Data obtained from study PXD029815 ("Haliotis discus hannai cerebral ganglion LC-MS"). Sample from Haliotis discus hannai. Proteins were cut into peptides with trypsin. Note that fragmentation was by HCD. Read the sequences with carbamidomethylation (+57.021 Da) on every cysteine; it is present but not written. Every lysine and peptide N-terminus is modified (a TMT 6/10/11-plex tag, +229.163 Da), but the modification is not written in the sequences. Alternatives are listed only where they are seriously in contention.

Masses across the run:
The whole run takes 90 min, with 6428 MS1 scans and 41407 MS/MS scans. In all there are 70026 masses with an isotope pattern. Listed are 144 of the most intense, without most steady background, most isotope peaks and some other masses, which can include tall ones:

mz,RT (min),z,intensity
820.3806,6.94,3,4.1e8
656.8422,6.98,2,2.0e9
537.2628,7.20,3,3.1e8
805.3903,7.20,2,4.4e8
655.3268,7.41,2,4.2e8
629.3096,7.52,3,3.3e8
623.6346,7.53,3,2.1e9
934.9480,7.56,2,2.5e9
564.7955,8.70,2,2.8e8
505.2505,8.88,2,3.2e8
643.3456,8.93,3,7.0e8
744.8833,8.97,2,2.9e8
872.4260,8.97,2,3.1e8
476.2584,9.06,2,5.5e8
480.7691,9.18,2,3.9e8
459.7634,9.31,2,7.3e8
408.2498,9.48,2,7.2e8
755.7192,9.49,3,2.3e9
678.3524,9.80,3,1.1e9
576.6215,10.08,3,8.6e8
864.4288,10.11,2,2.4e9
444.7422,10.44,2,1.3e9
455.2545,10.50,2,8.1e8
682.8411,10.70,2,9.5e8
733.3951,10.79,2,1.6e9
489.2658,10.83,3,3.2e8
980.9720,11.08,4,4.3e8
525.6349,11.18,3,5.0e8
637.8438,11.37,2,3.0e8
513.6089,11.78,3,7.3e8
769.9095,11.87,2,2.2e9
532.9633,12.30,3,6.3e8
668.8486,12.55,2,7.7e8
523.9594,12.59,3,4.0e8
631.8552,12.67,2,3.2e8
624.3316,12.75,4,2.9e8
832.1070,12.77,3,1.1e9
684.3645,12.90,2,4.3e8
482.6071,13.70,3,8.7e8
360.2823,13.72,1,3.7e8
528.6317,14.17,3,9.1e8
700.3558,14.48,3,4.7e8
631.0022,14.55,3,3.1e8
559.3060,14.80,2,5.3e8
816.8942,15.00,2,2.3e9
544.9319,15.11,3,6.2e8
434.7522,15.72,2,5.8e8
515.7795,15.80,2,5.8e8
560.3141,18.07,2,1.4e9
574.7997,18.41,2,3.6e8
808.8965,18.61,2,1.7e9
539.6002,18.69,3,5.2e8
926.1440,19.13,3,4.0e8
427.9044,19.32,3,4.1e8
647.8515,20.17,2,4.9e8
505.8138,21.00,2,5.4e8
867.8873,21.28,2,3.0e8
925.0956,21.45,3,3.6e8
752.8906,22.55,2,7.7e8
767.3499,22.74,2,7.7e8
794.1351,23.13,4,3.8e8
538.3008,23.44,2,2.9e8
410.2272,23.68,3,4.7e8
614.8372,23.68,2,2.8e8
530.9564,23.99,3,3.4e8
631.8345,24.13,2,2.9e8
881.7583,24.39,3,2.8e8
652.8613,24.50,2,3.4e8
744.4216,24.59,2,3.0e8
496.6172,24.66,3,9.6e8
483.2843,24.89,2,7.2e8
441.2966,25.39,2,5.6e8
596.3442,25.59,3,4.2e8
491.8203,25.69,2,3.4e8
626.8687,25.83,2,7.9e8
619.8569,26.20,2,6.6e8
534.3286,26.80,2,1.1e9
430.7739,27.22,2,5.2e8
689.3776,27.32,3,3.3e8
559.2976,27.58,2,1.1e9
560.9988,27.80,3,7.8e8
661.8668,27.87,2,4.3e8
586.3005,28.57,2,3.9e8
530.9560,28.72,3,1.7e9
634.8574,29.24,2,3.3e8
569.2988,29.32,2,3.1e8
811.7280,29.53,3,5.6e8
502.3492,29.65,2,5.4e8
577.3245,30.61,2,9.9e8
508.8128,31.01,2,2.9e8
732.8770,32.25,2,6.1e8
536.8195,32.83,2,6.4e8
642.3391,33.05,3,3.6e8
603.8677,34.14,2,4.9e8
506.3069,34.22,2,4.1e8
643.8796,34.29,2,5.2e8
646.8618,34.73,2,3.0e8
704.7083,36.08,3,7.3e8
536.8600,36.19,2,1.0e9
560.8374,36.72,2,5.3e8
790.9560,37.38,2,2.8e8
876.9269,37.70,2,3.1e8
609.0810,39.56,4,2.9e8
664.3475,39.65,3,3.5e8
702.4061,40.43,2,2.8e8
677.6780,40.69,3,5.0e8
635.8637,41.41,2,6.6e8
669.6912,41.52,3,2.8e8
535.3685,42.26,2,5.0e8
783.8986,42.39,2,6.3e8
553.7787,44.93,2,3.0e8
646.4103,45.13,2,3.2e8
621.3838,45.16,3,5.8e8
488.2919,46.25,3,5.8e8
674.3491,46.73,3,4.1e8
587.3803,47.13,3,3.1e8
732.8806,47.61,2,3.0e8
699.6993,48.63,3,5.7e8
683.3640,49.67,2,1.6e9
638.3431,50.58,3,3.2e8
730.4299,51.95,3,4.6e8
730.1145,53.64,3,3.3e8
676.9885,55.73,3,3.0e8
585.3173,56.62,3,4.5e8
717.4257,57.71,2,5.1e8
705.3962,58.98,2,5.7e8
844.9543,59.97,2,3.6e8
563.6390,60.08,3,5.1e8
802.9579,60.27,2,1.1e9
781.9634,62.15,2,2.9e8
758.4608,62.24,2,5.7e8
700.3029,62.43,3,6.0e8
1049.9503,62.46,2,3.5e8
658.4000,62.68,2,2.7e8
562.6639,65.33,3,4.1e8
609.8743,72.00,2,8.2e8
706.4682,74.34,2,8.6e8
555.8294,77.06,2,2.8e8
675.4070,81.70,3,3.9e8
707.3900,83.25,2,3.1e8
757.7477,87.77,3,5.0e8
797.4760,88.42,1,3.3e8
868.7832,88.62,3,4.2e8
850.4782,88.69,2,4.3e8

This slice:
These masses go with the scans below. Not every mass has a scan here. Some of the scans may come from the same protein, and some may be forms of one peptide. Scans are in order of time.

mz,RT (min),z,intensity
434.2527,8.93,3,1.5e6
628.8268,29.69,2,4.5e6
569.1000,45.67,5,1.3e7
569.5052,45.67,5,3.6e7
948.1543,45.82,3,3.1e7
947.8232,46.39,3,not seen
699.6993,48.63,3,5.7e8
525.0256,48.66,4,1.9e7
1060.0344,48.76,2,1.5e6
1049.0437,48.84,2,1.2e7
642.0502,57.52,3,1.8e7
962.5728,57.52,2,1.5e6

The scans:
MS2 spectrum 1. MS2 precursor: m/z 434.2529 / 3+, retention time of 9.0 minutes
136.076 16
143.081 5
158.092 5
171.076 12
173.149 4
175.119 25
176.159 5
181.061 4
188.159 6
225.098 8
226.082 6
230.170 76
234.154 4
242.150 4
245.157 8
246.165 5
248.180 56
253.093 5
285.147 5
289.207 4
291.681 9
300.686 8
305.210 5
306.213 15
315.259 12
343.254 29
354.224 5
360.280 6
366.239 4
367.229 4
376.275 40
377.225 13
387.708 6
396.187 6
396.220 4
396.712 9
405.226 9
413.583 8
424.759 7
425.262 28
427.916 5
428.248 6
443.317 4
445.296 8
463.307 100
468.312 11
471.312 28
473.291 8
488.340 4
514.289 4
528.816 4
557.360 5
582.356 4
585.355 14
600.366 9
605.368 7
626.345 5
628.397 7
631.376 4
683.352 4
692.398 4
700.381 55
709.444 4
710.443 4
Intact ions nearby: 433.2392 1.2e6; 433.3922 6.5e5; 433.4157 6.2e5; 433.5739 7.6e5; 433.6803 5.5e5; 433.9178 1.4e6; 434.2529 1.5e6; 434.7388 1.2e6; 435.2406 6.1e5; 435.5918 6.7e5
Peptide call: LQNDHSK isolated at M+1
Posterior probability: 99%
Alternatives: none close
Ions assigned:
y_1+ +K: 376.275
y_2+ +S: 463.307
y_3+ +H: 600.366
y_3++: 300.686
b_1+ +L: 343.254
b_2+ +Q: 471.312
b_3+ +N: 585.355
b_4+ +D: 700.381
y_2-H2O+: 445.296
y_3-H2O+: 582.356
y_3-H2O++: 291.681
b_4-NH3+: 683.352
a_1+: 315.259
a_2+: 443.317
a_3+: 557.360
p-H2O+++: 427.916
HS internal: 225.098
DH internal: 253.093
intact tag: 230.170
p-H2O+++ 13C: 428.248

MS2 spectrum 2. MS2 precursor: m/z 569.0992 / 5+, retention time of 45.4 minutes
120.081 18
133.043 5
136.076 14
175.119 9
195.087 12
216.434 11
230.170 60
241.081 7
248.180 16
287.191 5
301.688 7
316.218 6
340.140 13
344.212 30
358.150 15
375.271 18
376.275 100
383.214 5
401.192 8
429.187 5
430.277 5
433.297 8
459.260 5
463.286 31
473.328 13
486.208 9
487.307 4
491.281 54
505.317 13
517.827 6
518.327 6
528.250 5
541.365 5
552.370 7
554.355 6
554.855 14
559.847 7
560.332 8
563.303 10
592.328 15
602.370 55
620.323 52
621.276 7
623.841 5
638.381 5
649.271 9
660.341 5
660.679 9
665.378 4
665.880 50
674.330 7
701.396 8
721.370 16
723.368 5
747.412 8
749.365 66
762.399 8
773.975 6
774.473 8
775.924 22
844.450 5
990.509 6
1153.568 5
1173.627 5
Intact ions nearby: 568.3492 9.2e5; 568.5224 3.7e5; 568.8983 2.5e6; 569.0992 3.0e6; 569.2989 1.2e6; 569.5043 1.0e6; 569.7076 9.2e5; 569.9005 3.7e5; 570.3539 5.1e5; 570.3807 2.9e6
Peptide call: GGFEEIAGYHGYPNKCPEK isolated at M+1
Posterior probability: 99%
Alternatives: none close
Ions assigned:
y_1+ +K: 376.275
y_2+ +E: 505.317
y_3+ +P: 602.370
y_3++: 301.688
y_4+ +C: 762.399
y_5++ +K: 560.332
y_7++ +PN: 665.880
y_8++ +Y: 747.412
y_9++ +G: 775.924
y_10++ +H: 844.450
y_10+++: 563.303
y_13+++ +AGY: 660.341
b_1+ +G: 287.191
b_2+ +G: 344.212
b_3+ +F: 491.281
b_4+ +E: 620.323
b_5+ +E: 749.365
b_8+ +IAG: 990.509
b_9+ +Y: 1153.568
b_11++ +HG: 674.330
y_2-H2O+: 487.307
a_2+: 316.218
a_3+: 463.286
a_4+: 592.328
a_5+: 721.370
HG internal: 195.087
GYH internal: 358.150
AGYH internal: 429.187
imm(F): 120.081
imm(C(cam)): 133.043
imm(Y): 136.076
intact tag: 230.170
y_13+++ 13C: 660.679

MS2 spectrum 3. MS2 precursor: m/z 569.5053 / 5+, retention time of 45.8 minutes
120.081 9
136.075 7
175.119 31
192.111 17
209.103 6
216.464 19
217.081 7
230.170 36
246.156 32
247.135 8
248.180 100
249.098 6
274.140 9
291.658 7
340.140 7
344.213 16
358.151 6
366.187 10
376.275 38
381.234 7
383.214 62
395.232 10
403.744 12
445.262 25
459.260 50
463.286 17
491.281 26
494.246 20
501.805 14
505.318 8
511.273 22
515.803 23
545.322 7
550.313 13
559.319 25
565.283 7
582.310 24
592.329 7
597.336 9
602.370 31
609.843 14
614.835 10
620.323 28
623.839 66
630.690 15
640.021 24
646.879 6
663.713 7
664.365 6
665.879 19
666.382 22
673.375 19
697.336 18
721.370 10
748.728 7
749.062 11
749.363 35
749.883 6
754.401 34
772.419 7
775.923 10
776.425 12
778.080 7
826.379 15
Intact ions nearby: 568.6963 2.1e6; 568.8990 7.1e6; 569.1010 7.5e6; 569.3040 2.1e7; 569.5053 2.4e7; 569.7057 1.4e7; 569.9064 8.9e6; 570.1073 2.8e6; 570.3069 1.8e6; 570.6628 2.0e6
Peptide call: GGFEEIAGYHGYPNKCPEK isolated at M+3
Posterior probability: 90%
Alternatives: none close
Ions assigned:
y_1+ +K: 376.275
y_2+ +E: 505.318
y_3+ +P: 602.370
y_7++: 665.879
y_9++ +GY: 775.923
b_2+ +GG: 344.213
b_3+ +F: 491.281
b_4+ +E: 620.323
b_5+ +E: 749.363
a_3+: 463.286
a_4+: 592.329
a_5+: 721.370
GYH internal: 358.151
imm(F): 120.081
imm(Y): 136.075
intact tag: 230.170
y_7++ 13C: 666.382
y_9++ 13C: 776.425

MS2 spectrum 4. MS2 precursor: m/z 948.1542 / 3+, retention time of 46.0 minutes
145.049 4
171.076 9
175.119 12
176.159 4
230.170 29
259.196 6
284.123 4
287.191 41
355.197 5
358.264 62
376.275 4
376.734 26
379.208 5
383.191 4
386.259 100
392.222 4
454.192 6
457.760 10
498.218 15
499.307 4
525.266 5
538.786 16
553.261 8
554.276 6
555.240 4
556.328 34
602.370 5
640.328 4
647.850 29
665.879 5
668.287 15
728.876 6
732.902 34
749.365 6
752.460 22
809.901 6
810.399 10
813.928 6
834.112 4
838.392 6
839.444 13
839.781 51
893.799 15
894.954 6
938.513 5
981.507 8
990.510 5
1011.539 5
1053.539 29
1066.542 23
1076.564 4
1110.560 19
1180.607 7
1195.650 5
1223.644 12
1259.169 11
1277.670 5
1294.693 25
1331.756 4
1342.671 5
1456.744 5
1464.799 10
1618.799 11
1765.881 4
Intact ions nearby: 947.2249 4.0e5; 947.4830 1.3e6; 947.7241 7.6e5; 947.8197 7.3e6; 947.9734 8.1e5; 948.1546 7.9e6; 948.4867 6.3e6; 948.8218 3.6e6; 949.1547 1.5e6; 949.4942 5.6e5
Peptide call: GGFEEIAGYHGYPN[Deamidated]KCPEK isolated at M+1
Posterior probability: 25%
Alternatives: GGFEEIAGYHGYPNKCPEK isolated at M+2 (10%); other (65%)
Ions assigned under the best match:
y_1+ +K: 376.275
y_3+ +PE: 602.370
b_1+ +G: 287.191
b_5+: 749.365
b_8+ +IAG: 990.510
y_1-H2O+: 358.264
y_13-H2O++: 981.507
a_1+: 259.196
intact tag: 230.170

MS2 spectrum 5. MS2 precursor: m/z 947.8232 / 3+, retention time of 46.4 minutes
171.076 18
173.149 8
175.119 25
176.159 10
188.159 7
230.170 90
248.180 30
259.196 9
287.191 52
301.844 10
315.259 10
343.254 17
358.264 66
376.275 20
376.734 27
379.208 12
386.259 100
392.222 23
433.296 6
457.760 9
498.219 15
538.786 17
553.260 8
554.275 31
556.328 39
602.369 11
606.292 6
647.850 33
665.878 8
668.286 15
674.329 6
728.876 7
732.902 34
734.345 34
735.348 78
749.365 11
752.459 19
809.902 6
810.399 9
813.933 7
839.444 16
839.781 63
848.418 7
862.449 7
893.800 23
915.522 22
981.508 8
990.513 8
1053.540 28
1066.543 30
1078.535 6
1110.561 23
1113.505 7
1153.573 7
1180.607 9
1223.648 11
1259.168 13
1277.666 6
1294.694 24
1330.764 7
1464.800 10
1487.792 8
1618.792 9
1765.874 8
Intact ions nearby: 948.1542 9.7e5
Peptide call: GGFEEIAGYHGYPNKCPEK isolated at M+1
Posterior probability: 80%
Alternatives: other (20%)
Ions assigned:
y_1+ +K: 376.275
y_3+ +PE: 602.369
y_7+: 1330.764
y_7++: 665.878
b_1+ +G: 287.191
b_5+: 749.365
b_6+ +I: 862.449
b_8+ +AG: 990.513
b_9+ +Y: 1153.573
b_11++ +HG: 674.329
y_1-H2O+: 358.264
y_13-NH3++: 981.508
a_1+: 259.196
intact tag: 230.170

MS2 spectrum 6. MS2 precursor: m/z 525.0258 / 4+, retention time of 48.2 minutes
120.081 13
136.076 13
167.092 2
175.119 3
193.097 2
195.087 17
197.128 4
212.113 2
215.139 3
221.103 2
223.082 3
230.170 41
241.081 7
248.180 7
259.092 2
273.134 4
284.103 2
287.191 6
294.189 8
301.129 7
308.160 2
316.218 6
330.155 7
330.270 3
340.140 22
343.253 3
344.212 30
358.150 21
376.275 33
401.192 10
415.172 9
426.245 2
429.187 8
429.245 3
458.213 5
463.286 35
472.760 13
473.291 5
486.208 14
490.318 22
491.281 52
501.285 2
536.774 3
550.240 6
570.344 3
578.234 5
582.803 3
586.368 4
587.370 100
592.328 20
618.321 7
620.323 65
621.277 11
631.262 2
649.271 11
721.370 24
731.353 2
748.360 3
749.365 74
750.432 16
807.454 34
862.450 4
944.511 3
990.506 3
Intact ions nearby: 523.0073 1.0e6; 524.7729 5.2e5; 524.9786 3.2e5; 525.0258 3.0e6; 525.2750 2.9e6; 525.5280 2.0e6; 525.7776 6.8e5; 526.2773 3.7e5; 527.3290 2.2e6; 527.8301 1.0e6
Peptide call: GGFEEIAGYHGYPNK
Posterior probability: 99%
Alternatives: none close
Ions assigned:
y_1+ +K: 376.275
y_2+ +N: 490.318
y_3+ +P: 587.370
y_3++: 294.189
y_4+ +Y: 750.432
y_5+ +G: 807.454
y_6+ +H: 944.511
y_6++: 472.760
y_8++ +GY: 582.803
y_9++ +A: 618.321
b_1+ +G: 287.191
b_2+ +G: 344.212
b_3+ +F: 491.281
b_4+ +E: 620.323
b_5+ +E: 749.365
b_6+ +I: 862.450
b_8+ +AG: 990.506
y_2-NH3+: 473.291
y_3-NH3+: 570.344
b_5-H2O+: 731.353
a_2+: 316.218
a_3+: 463.286
a_4+: 592.328
a_5+: 721.370
HG-CO internal: 167.092
HG internal: 195.087
EE-H2O internal: 241.081
EE internal: 259.092
YH-CO internal: 273.134
YH internal: 301.129
GYH internal: 358.150
GYHG internal: 415.172
AGYH internal: 429.187
imm(F): 120.081
imm(Y): 136.076
intact tag: 230.170

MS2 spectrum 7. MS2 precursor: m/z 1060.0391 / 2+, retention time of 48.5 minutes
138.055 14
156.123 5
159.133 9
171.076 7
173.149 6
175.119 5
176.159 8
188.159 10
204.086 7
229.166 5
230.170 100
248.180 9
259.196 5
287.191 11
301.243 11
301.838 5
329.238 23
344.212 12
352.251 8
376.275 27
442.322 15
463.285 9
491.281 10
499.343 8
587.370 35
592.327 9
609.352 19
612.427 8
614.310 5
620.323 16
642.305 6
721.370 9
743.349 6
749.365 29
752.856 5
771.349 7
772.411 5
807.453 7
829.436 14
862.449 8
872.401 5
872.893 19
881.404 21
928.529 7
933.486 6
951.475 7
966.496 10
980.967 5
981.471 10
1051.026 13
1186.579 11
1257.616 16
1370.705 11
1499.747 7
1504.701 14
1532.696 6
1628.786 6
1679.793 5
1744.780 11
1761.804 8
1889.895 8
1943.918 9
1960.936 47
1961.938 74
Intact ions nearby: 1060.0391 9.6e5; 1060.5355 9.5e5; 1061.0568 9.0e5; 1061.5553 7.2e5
Peptide call: unidentified

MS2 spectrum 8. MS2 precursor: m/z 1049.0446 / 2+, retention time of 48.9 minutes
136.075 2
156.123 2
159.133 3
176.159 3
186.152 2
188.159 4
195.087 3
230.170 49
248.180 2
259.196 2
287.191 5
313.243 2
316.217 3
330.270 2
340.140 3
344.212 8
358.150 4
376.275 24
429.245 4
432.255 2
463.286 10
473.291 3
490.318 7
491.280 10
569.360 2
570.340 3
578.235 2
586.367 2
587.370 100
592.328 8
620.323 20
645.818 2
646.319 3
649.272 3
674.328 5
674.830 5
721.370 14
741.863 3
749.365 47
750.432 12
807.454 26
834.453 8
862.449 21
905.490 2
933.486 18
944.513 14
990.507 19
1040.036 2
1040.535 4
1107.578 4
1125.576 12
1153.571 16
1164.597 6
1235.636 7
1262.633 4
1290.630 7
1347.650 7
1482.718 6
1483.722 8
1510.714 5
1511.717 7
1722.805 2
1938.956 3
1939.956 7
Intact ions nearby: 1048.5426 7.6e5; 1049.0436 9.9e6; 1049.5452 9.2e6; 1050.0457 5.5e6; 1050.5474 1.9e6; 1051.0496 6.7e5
The same neutral mass as scan 6, at another charge. Shared peaks include scan 6's b_6+, b_8+, y_1+, y_2+, y_3+, y_4+, y_5+ and y_6+.
Peptide call: GGFEEIAGYHGYPNK
Posterior probability: 99%
Alternatives: none close
Ions assigned:
y_1+ +K: 376.275
y_2+ +N: 490.318
y_3+ +P: 587.370
y_4+ +Y: 750.432
y_5+ +G: 807.454
y_6+ +H: 944.513
y_7+ +Y: 1107.578
y_8+ +G: 1164.597
y_9+ +A: 1235.636
b_1+ +G: 287.191
b_2+ +G: 344.212
b_3+ +F: 491.280
b_4+ +E: 620.323
b_5+ +E: 749.365
b_6+ +I: 862.449
b_7+ +A: 933.486
b_8+ +G: 990.507
b_9+ +Y: 1153.571
b_10+ +H: 1290.630
b_10++: 645.818
b_11+ +G: 1347.650
b_11++: 674.328
b_12+ +Y: 1510.714
y_2-NH3+: 473.291
y_3-H2O+: 569.360
y_3-NH3+: 570.340
a_1+: 259.196
a_2+: 316.217
a_3+: 463.286
a_4+: 592.328
a_5+: 721.370
a_6+: 834.453
a_7+: 905.490
a_9+: 1125.576
a_10+: 1262.633
a_12+: 1482.718
p-H2O++: 1040.036
p-NH3++: 1040.535
HG internal: 195.087
GYH internal: 358.150
imm(Y): 136.075
intact tag: 230.170
b_10++ 13C: 646.319
b_11++ 13C: 674.830
a_12+ 13C: 1483.722
b_12+ 13C: 1511.717

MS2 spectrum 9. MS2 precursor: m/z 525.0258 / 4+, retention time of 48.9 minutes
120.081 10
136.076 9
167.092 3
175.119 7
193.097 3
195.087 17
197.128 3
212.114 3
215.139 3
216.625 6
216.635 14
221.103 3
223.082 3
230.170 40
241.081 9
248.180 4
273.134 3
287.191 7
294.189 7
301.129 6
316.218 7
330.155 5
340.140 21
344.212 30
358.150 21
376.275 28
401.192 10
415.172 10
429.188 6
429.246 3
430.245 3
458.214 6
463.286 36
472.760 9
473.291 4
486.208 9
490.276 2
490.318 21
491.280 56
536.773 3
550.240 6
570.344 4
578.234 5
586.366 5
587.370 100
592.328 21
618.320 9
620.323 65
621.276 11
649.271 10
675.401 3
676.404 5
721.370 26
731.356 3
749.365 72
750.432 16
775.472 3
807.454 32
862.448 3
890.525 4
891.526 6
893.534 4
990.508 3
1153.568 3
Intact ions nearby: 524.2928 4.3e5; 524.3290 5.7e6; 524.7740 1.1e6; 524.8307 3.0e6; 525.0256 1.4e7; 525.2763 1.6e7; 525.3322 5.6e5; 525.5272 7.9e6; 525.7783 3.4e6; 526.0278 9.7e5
Same precursor as scan 6. Shared peaks include that scan's y_1+, y_2+, y_3+, y_3++, y_4+, y_5+, y_6++ and y_9++.
Peptide call: GGFEEIAGYHGYPNK
Posterior probability: 99%
Alternatives: none close
Ions assigned:
y_1+ +K: 376.275
y_2+ +N: 490.318
y_3+ +P: 587.370
y_3++: 294.189
y_4+ +Y: 750.432
y_5+ +G: 807.454
y_6++ +H: 472.760
y_9++ +AGY: 618.320
b_1+ +G: 287.191
b_2+ +G: 344.212
b_3+ +F: 491.280
b_4+ +E: 620.323
b_5+ +E: 749.365
b_6+ +I: 862.448
b_8+ +AG: 990.508
b_9+ +Y: 1153.568
y_2-NH3+: 473.291
y_3-NH3+: 570.344
b_5-H2O+: 731.356
a_2+: 316.218
a_3+: 463.286
a_4+: 592.328
a_5+: 721.370
HG-CO internal: 167.092
HG internal: 195.087
YH-CO internal: 273.134
YH internal: 301.129
GYH internal: 358.150
GYHG internal: 415.172
AGYH internal: 429.188
imm(F): 120.081
imm(Y): 136.076
intact tag: 230.170

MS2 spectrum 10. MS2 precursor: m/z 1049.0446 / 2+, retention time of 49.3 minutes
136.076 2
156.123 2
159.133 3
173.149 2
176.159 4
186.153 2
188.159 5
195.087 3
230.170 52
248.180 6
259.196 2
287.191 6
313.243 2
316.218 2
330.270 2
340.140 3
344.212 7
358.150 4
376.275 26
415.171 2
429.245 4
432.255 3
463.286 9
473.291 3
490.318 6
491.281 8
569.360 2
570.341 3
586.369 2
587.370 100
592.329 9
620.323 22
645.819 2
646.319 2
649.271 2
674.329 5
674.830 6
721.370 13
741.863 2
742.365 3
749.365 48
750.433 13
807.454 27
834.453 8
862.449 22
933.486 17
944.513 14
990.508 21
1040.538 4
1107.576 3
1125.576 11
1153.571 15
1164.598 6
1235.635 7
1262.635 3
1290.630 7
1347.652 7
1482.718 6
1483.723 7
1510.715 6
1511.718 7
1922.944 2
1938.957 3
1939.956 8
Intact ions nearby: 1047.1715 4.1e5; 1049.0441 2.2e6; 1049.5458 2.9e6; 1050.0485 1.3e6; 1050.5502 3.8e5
The same precursor as scan 8 and at about the same time. Recurring here: scan 8's y_2+, y_3+, y_4+, y_5+, y_6+, y_7+, y_8+ and y_9+.
Peptide call: GGFEEIAGYHGYPNK
Posterior probability: 99%
Alternatives: none close
Ions assigned:
y_1+ +K: 376.275
y_2+ +N: 490.318
y_3+ +P: 587.370
y_4+ +Y: 750.433
y_5+ +G: 807.454
y_6+ +H: 944.513
y_7+ +Y: 1107.576
y_8+ +G: 1164.598
y_9+ +A: 1235.635
b_1+ +G: 287.191
b_2+ +G: 344.212
b_3+ +F: 491.281
b_4+ +E: 620.323
b_5+ +E: 749.365
b_6+ +I: 862.449
b_7+ +A: 933.486
b_8+ +G: 990.508
b_9+ +Y: 1153.571
b_10+ +H: 1290.630
b_10++: 645.819
b_11+ +G: 1347.652
b_11++: 674.329
b_12+ +Y: 1510.715
y_2-NH3+: 473.291
y_3-H2O+: 569.360
y_3-NH3+: 570.341
a_1+: 259.196
a_2+: 316.218
a_3+: 463.286
a_4+: 592.329
a_5+: 721.370
a_6+: 834.453
a_9+: 1125.576
a_10+: 1262.635
a_12+: 1482.718
p-NH3++: 1040.538
HG internal: 195.087
GYH internal: 358.150
GYHG internal: 415.171
imm(Y): 136.076
intact tag: 230.170
b_10++ 13C: 646.319
b_11++ 13C: 674.830
a_12+ 13C: 1483.723
b_12+ 13C: 1511.718

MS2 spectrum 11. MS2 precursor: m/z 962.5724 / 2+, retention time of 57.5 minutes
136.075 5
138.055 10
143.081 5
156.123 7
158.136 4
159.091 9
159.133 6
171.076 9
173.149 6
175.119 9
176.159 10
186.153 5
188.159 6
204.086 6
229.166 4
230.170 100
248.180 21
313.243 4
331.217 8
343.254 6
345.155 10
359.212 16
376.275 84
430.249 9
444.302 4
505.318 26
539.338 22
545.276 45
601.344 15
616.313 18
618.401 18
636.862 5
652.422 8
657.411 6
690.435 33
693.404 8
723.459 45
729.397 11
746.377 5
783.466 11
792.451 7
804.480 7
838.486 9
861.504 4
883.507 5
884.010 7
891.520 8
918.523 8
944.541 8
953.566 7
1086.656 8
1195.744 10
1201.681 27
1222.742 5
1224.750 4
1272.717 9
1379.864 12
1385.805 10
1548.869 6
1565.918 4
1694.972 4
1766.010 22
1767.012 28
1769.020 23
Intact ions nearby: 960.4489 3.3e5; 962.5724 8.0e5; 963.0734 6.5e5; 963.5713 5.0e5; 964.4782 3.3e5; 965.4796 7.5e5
Peptide call: EAN[Deamidated]AIKDALYK
Posterior probability: 99%
Alternatives: none close
Ions assigned:
y_1+ +K: 376.275
y_2+ +Y: 539.338
y_3+ +L: 652.422
y_4+ +A: 723.459
y_5+ +D: 838.486
y_6+ +K: 1195.744
y_8+ +AI: 1379.864
y_8++: 690.435
y_10+ +AN[Deamidated]: 1565.918
y_10++: 783.466
b_1+ +E: 359.212
b_2+ +A: 430.249
b_3+ +N[Deamidated]: 545.276
b_4+ +A: 616.313
b_5+ +I: 729.397
b_6+ +K: 1086.656
b_7+ +D: 1201.681
b_7++: 601.344
b_8+ +A: 1272.717
b_8++: 636.862
b_9+ +L: 1385.805
b_9++: 693.404
b_10+ +Y: 1548.869
a_1+: 331.217
p-H2O++: 953.566
N[Deamidated]AIK internal: 657.411
imm(Y): 136.075
intact tag: 230.170

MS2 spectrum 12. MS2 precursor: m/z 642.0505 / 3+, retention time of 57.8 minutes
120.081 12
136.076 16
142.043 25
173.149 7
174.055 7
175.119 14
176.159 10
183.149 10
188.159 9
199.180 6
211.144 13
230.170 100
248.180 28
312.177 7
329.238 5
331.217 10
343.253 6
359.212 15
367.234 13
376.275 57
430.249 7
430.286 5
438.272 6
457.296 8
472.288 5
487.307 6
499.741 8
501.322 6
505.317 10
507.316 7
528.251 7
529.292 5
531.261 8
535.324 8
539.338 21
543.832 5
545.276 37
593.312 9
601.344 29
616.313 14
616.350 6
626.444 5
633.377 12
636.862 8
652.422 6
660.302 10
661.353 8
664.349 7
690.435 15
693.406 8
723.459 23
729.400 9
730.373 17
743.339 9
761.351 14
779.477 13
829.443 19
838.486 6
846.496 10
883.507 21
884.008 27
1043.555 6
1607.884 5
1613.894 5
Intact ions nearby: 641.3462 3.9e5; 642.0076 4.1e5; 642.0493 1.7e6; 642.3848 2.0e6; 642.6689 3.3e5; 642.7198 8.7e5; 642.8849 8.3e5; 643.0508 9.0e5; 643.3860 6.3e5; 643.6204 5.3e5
The same neutral mass as scan 11, in a different charge state and at about the same time. Shared peaks include that scan's b_8++, b_9++, y_1+, y_2+, y_3+, y_4+, y_5+ and y_8++.
Peptide call: EAN[Deamidated]AIKDALYK
Posterior probability: 99%
Alternatives: none close
Ions assigned:
y_1+ +K: 376.275
y_2+ +Y: 539.338
y_3+ +L: 652.422
y_4+ +A: 723.459
y_5+ +D: 838.486
y_8++ +AIK: 690.435
b_1+ +E: 359.212
b_2+ +A: 430.249
b_3+ +N[Deamidated]: 545.276
b_4+ +A: 616.313
b_5+ +I: 729.400
b_6++ +K: 543.832
b_7++ +D: 601.344
b_8++ +A: 636.862
b_9++ +L: 693.406
b_3-NH3+: 528.251
a_1+: 331.217
imm(Y): 136.076
intact tag: 230.170

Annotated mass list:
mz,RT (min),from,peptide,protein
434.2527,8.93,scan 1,LQNDHSK isolated at M+1,Hemocyanin type 1 (A0A7R6RYX0)
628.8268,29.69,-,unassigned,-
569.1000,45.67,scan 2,GGFEEIAGYHGYPNKCPEK isolated at M+1,Hemocyanin type 1 (A0A7R6RYX0)
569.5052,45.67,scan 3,GGFEEIAGYHGYPNKCPEK isolated at M+3,Hemocyanin type 1 (A0A7R6RYX0)
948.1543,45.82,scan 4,GGFEEIAGYHGYPN[Deamidated]KCPEK isolated at M+1 (only a guess),"Hemocyanin type 1 (A0A7R6RYX0), if the peptide is right"
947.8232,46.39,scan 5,GGFEEIAGYHGYPNKCPEK isolated at M+1 (uncertain),"Hemocyanin type 1 (A0A7R6RYX0), if the peptide is right"
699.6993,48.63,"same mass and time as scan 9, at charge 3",GGFEEIAGYHGYPNK,Hemocyanin type 1 (A0A7R6RYX0)
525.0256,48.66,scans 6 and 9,GGFEEIAGYHGYPNK,Hemocyanin type 1 (A0A7R6RYX0)
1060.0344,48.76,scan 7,unassigned,-
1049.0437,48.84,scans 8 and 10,GGFEEIAGYHGYPNK,Hemocyanin type 1 (A0A7R6RYX0)
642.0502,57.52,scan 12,EAN[Deamidated]AIKDALYK,Hemocyanin type 1 (A0A7R6RYX0)
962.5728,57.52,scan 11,EAN[Deamidated]AIKDALYK,Hemocyanin type 1 (A0A7R6RYX0)

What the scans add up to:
- Scans 1, 2, 3, 6, 8, 9, 10, 11 and 12: 4 peptides of Hemocyanin type 1 (A0A7R6RYX0, Haliotis discus). These scans cover residues 2942-2978 of its 3420 residues. Scans 4 and 5 may belong here too.